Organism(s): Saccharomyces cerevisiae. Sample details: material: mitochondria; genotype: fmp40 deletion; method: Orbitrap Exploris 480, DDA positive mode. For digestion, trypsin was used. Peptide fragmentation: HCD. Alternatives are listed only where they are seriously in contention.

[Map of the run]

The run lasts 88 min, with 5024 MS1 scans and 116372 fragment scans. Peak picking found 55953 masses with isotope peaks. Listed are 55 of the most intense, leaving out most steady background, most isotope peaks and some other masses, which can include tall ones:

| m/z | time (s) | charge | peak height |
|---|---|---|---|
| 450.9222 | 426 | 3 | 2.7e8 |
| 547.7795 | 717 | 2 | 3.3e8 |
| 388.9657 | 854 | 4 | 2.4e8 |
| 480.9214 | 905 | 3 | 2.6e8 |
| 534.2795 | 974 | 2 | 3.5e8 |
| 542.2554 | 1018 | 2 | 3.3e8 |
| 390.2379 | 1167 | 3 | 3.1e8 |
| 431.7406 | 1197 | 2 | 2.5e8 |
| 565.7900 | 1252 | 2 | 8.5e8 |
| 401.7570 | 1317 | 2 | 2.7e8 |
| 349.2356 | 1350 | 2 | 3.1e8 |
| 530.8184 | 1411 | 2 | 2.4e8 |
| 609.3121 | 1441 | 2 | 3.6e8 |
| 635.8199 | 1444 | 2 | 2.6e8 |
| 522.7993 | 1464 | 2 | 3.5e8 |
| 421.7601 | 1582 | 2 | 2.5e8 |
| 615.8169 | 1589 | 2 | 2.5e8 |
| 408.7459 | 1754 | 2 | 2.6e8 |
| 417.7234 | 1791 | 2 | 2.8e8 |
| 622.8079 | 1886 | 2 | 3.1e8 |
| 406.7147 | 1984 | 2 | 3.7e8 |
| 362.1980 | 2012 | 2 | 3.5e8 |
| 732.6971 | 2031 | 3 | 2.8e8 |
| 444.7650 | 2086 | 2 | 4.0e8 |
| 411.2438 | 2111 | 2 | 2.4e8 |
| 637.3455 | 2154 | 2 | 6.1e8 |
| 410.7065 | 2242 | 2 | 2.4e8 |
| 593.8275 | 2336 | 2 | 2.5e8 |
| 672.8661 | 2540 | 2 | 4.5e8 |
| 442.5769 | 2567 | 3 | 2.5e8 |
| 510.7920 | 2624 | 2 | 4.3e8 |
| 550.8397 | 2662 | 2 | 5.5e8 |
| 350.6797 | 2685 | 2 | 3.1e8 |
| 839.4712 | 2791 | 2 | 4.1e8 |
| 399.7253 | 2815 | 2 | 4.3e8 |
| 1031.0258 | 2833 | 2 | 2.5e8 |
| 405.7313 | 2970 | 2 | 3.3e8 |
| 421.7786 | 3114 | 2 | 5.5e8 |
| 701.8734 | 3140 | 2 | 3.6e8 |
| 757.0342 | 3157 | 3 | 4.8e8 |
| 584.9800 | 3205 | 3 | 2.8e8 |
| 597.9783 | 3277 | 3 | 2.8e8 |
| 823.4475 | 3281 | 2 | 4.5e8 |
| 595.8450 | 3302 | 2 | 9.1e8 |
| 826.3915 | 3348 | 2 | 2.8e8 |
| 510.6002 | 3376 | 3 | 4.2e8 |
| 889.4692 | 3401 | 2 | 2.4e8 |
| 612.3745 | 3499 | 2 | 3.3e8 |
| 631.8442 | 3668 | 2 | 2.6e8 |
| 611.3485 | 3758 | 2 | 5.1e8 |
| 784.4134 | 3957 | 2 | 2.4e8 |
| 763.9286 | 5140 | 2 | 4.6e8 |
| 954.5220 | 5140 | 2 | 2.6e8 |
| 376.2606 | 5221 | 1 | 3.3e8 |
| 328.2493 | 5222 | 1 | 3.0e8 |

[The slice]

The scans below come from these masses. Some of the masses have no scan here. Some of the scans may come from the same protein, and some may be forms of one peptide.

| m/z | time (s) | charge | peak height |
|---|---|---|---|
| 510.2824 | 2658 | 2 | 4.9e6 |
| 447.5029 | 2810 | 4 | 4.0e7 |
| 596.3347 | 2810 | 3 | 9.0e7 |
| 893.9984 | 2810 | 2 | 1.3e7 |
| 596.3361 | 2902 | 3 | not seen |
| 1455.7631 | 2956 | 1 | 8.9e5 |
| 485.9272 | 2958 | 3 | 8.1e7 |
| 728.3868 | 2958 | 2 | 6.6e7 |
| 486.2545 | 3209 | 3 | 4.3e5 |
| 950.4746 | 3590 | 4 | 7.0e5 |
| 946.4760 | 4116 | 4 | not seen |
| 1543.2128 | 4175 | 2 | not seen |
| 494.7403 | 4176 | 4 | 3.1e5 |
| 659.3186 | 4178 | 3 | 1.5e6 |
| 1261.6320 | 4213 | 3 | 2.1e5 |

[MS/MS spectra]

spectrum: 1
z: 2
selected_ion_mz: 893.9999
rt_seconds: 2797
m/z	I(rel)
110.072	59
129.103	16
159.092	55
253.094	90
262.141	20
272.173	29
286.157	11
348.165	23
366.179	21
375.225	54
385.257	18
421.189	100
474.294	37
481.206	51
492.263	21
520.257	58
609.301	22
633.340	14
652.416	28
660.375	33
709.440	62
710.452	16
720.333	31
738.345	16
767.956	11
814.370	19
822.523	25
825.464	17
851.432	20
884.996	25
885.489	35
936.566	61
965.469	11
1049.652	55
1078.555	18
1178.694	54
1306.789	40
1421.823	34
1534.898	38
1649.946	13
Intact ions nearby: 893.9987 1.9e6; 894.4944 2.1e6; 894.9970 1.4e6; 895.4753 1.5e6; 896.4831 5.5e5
ID: HDLDKEINLGPGILPR
Chance of being right: 99%
Matched peaks: 253.094 (b2), 709.440 (y7), 936.566 (y9), 110.072 (imm. H), 1049.652 (y10), 1178.694 (y11), 481.206 (b4), 1306.789 (y12), 1534.898 (y14), 885.489 (prec-17^2), 1421.823 (y13), 720.333 (b6-18), 272.173 (y2), 652.416 (y6), 822.523 (y8), 884.996 (prec-18^2), 348.165 (b3-18), 609.301 (b5), 366.179 (b3), 851.432 (b7), 385.257 (y3), 1078.555 (b9), 825.464 (y15^2), 738.345 (b6), 965.469 (b8), 767.956 (y14^2)

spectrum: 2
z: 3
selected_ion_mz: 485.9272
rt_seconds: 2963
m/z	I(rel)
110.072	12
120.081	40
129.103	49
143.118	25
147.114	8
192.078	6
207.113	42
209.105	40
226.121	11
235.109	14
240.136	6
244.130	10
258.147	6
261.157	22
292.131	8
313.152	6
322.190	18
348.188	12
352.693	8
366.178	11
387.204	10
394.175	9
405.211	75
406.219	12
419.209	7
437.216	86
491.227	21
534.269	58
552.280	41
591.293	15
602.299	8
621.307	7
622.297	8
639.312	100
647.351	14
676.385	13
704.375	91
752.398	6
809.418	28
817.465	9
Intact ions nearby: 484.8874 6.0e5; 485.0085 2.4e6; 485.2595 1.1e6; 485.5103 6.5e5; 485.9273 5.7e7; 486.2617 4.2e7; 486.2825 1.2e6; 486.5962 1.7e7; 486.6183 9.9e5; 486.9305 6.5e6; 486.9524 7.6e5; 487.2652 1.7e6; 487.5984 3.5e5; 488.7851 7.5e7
ID: AHIDPLGISFGSNK
Chance of being right: 99%
Matched peaks: 639.312 (y6), 704.375 (b7), 437.216 (b4), 405.211 (y4), 534.269 (b5), 129.103 (y1-18), 207.113 (int(SF-28)), 552.280 (y5), 120.081 (imm. F), 209.105 (b2), 809.418 (y8), 261.157 (y2), 322.190 (b3), 235.109 (int(SF)), 647.351 (b6), 676.385 (a7), 348.188 (y3), 110.072 (imm. H), 366.178 (int(HID)), 244.130 (y2-17), 387.204 (y4-18), 817.465 (b8), 147.114 (y1), 352.693 (b7^2), 292.131 (int(SFG)), 621.307 (y6-18), 419.209 (b4-18), 258.147 (int(GIS)), 752.398 (y7), 240.136 (int(GIS-18))

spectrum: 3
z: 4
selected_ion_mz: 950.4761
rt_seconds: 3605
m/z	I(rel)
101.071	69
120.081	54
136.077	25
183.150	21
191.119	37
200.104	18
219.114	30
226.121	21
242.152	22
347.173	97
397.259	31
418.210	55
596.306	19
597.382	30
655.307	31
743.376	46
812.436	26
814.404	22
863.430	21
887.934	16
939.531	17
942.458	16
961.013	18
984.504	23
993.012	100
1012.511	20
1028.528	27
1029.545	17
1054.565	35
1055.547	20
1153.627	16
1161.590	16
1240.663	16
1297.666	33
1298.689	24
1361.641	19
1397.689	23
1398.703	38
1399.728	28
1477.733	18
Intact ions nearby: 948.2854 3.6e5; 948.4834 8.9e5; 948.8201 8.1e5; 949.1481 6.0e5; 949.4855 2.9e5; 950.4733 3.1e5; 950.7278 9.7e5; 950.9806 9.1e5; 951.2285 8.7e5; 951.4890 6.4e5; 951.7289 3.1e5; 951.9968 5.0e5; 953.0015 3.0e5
ID: AFQAPPSISNFPQGTEAAPLGTAM[+15.9949]TGSVDENVSIHLK
Chance of being right: 90%
Matched peaks: 993.012 (y19^2), 347.173 (b3), 101.071 (imm. Q), 418.210 (b4), 120.081 (imm. F), 191.119 (a2), 1054.565 (y9), 1297.666 (y12), 397.259 (y3), 219.114 (b2), 597.382 (y5), 1028.528 (y20^2), 812.436 (b8), 984.504 (y19-17^2), 226.121 (int(PQ)), 1055.547 (y21-17^2), 596.306 (int(PPSISN)), 961.013 (y19-64^2), 200.104 (int(QA)), 939.531 (y8), 887.934 (y17^2), 1153.627 (y10), 1240.663 (y11)

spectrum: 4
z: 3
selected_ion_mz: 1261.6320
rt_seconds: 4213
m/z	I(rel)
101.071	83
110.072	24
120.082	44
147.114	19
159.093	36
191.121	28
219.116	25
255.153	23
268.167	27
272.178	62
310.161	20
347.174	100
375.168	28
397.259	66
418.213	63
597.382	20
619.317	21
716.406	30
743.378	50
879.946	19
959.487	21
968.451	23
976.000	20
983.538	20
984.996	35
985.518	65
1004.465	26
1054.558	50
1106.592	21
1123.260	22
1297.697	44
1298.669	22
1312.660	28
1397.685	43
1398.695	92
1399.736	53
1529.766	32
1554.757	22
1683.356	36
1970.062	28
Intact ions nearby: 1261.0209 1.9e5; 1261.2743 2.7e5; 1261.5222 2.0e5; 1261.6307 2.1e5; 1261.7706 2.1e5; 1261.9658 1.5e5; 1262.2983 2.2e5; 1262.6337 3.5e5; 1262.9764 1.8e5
Relative to scan 3, this peptide measures about 16.00 Da lighter. Shared peaks include that scan's b2, b3, b4, y3, y5 and y9. Shifted by that mass, divided by the ion's charge: scan 3's y17^2 to 879.946, y19^2 to 984.996.
ID: AFQAPPSISNFPQGTEAAPLGTAMTGSVDENVSIHLK
Chance of being right: 90%
Matched peaks: 347.174 (b3), 101.071 (imm. Q), 397.259 (y3), 418.213 (b4), 1054.558 (y9), 120.082 (imm. F), 1297.697 (y12), 1683.356 (y33^2), 984.996 (y19^2), 1529.766 (y14), 191.121 (a2), 268.167 (int(PLG)), 219.116 (b2), 110.072 (imm. H), 597.382 (y5), 976.000 (y19-18^2), 879.946 (y17^2), 147.114 (y1)

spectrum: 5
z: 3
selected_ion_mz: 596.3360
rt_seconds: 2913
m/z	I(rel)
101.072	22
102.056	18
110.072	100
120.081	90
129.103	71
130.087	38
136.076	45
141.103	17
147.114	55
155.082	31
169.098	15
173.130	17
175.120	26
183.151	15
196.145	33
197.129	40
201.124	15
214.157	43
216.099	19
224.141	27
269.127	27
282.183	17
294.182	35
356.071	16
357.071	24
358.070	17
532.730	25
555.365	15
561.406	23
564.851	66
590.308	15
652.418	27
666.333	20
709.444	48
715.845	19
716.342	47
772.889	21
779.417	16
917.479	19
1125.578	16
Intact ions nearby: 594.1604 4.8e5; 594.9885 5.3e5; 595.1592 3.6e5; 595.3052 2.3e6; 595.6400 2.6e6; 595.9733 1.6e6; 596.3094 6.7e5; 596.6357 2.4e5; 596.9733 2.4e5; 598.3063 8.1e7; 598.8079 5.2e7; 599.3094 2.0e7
ID: HDLDKEINLGPGILPR
Chance of being right: 90%
Matched peaks: 110.072 (imm. H), 709.444 (y7), 652.418 (y6), 175.120 (y1), 102.056 (imm. E), 555.365 (y5)

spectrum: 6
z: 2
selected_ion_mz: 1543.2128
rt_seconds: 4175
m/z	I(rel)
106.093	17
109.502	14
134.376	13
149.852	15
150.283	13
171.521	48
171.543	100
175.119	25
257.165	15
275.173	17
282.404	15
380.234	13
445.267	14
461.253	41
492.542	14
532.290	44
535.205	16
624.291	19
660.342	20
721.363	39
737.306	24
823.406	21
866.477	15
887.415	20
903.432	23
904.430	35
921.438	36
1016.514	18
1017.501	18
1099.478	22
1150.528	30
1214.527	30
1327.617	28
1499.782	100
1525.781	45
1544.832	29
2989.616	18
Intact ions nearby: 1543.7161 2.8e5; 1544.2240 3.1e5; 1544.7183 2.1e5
ID: LATTGTDNFLSTSNATYIDEM[+15.9949]YQAWQK
Chance of being right: 90%
Matched peaks: 532.290 (y4), 461.253 (y3), 921.438 (b9), 1214.527 (y9), 1150.528 (y9-64), 1327.617 (y10), 903.432 (b9-18), 1099.478 (y8), 823.406 (y6), 660.342 (y5), 1017.501 (b10-17), 1016.514 (b10-18), 275.173 (y2)

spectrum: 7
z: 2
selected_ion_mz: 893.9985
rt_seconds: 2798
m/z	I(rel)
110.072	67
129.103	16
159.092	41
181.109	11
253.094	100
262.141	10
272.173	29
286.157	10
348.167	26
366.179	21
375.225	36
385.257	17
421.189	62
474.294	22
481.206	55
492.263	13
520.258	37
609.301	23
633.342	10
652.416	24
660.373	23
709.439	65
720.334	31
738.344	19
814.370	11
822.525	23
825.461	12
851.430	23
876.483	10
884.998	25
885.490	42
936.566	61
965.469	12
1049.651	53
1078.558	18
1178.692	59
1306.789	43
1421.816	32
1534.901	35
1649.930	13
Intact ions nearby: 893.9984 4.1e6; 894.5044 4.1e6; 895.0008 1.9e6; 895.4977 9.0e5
Same precursor as scan 1 and at about the same time. Shared peaks include that scan's y8, y9, y10, y11, y12, y13, y14 and y15^2.
ID: HDLDKEINLGPGILPR
Chance of being right: 99%
Matched peaks: 253.094 (b2), 110.072 (imm. H), 709.439 (y7), 936.566 (y9), 1178.692 (y11), 481.206 (b4), 1049.651 (y10), 1306.789 (y12), 885.490 (prec-17^2), 1534.901 (y14), 1421.816 (y13), 720.334 (b6-18), 272.173 (y2), 348.167 (b3-18), 884.998 (prec-18^2), 652.416 (y6), 851.430 (b7), 609.301 (b5), 822.525 (y8), 366.179 (b3), 738.344 (b6), 1078.558 (b9), 385.257 (y3), 1649.930 (y15), 825.461 (y15^2), 965.469 (b8)

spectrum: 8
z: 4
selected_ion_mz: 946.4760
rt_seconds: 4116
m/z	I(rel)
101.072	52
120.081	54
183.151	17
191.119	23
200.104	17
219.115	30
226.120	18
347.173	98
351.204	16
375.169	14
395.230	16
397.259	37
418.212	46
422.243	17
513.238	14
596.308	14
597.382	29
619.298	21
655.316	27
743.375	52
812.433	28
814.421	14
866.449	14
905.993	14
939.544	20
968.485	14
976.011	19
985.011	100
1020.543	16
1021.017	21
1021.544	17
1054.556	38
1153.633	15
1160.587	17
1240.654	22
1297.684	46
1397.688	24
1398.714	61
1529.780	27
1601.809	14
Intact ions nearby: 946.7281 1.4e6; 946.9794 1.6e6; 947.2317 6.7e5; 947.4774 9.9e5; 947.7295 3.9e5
The same neutral mass as scan 4, in a different charge state, but 2 min earlier. Recurring here: that scan's b3, b4, y3, y5, y9, y12, y14 and y19^2.
ID: AFQAPPSISNFPQGTEAAPLGTAMTGSVDENVSIHLK
Chance of being right: 90%
Matched peaks: 985.011 (y19^2), 347.173 (b3), 1398.714 (y13), 120.081 (imm. F), 101.072 (imm. Q), 418.212 (b4), 1297.684 (y12), 1054.556 (y9), 397.259 (y3), 219.115 (b2), 597.382 (y5), 812.433 (b8), 1529.780 (y14), 191.119 (a2), 1240.654 (y11), 939.544 (y8), 976.011 (y19-18^2), 226.120 (int(PQ)), 200.104 (int(QA)), 1160.587 (b11), 395.230 (int(PPSI)), 1020.543 (y20^2), 1153.633 (y10), 513.238 (int(PQGTE)), 596.308 (int(PPSISN))

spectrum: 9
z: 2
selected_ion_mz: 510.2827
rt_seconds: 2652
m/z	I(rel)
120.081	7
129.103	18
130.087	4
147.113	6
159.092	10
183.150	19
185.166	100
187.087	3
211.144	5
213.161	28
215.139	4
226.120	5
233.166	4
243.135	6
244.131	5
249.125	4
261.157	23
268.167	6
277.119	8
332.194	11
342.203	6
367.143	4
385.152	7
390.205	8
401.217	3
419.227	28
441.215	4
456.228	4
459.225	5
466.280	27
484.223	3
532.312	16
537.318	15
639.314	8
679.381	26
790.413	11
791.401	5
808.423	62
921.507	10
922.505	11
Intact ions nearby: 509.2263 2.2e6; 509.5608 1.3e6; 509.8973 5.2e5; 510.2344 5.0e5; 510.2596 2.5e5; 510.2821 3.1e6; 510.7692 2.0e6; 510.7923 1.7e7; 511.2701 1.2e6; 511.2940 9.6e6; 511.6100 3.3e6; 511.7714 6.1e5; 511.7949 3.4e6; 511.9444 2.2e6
Relative to scan 2, the neutral mass is about 436.21 Da lighter. Recurring here: that scan's y1, y2 and y6. Shifted by that mass: scan 2's b6 to 211.144 (b2 here), b7 to 268.167 (b3 here).
ID: PLGISFGSNK
Chance of being right: 99%
Matched peaks: 261.157 (y2), 183.150 (a2), 129.103 (y1-18), 922.505 (y9), 639.314 (y6), 120.081 (imm. F), 147.113 (y1), 268.167 (b3), 244.131 (y2-17), 211.144 (b2), 130.087 (y1-17)

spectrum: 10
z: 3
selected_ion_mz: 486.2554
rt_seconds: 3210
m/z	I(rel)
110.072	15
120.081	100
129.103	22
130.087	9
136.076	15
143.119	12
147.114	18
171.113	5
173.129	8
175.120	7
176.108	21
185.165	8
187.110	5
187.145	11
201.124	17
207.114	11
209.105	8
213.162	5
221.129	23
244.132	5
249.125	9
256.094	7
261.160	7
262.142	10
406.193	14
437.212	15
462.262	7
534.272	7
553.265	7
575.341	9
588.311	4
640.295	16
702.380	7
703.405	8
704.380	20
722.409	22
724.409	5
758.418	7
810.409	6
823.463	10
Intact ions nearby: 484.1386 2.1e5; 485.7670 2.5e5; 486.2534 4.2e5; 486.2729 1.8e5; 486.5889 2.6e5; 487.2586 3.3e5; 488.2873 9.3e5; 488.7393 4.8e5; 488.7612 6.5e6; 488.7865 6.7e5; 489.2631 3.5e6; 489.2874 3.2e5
Compared with scan 2, the neutral mass is about 0.98 Da heavier. The peaks in common include scan 2's b2, b4, b5, b7 and y1. Shifted by that mass: scan 2's y2 to 262.142, y4 to 406.193, y5 to 553.265, y6 to 640.295, y8 to 810.409.
ID: AHIDPLGISFGSN[+0.9840]K
Chance of being right: 95%
Matched peaks: 120.081 (imm. F), 129.103 (y1-18), 704.380 (b7), 147.114 (y1), 201.124 (int(IS)), 640.295 (y6), 437.212 (b4), 110.072 (imm. H), 406.193 (y4), 143.119 (int(LG-28)), 262.142 (y2), 130.087 (y1-17), 209.105 (b2), 173.129 (int(IS-28)), 534.272 (b5), 553.265 (y5), 810.409 (y8), 171.113 (int(LG)), 244.132 (y2-18)

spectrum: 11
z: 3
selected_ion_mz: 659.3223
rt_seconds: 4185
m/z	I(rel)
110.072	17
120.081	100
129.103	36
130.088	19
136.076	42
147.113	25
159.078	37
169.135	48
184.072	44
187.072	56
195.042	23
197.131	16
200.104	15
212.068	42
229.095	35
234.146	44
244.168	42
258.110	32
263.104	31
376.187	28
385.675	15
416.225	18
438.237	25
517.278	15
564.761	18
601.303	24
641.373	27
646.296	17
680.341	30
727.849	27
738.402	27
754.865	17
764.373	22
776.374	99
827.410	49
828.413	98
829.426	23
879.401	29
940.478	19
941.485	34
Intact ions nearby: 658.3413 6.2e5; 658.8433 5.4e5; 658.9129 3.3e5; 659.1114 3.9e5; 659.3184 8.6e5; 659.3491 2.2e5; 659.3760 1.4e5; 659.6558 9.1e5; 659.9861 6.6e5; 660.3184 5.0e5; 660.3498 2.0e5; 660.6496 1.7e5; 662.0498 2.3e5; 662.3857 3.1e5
ID: NNPVPPELTLDYYGFSK with a sodium ion in place of a proton (+21.982 Da); the site is not settled
Chance of being right: 90%
Matched peaks: 120.081 (imm. F), 776.374 (y13^2), 234.146 (y2), 212.068 (b2-17), 136.076 (imm. Y), 129.103 (y1-18), 229.095 (b2), 879.401 (y7), 727.849 (y12^2), 147.113 (y1), 438.237 (y4), 601.303 (y5), 764.373 (y6), 130.088 (y1-17)

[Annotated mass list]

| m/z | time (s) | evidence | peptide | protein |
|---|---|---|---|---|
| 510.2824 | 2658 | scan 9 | PLGISFGSNK | KGD1 |
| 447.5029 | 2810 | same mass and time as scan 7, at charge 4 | HDLDKEINLGPGILPR | KGD1 |
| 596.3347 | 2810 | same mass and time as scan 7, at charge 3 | HDLDKEINLGPGILPR | KGD1 |
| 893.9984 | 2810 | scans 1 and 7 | HDLDKEINLGPGILPR | KGD1 |
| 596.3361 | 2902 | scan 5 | HDLDKEINLGPGILPR | KGD1 |
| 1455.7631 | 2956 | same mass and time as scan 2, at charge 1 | AHIDPLGISFGSNK | KGD1 |
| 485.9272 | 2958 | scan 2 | AHIDPLGISFGSNK | KGD1 |
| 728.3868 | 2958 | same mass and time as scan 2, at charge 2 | AHIDPLGISFGSNK | KGD1 |
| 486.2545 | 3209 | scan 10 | AHIDPLGISFGSN[+0.9840]K | KGD1 |
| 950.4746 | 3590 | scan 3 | AFQAPPSISNFPQGTEAAPLGTAM[+15.9949]TGSVDENVSIHLK | KGD1 |
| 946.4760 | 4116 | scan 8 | AFQAPPSISNFPQGTEAAPLGTAMTGSVDENVSIHLK | KGD1 |
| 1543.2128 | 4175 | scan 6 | LATTGTDNFLSTSNATYIDEM[+15.9949]YQAWQK | KGD1 |
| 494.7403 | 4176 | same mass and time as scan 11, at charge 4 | NNPVPPELTLDYYGFSK + a sodium ion in place of a proton (+21.982 Da) (site open) | KGD1 |
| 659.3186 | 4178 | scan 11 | NNPVPPELTLDYYGFSK, carrying a sodium ion in place of a proton (+21.982 Da) at an undetermined site | KGD1 |
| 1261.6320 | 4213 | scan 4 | AFQAPPSISNFPQGTEAAPLGTAMTGSVDENVSIHLK | KGD1 |

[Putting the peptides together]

- Scans 1, 2, 3, 4, 5, 6, 7, 8, 9, 10 and 11: 6 peptides of 2-oxoglutarate dehydrogenase, mitochondrial (KGD1, P20967). These scans cover residues 36-62, 88-124 and 140-186 of its 1014 residues.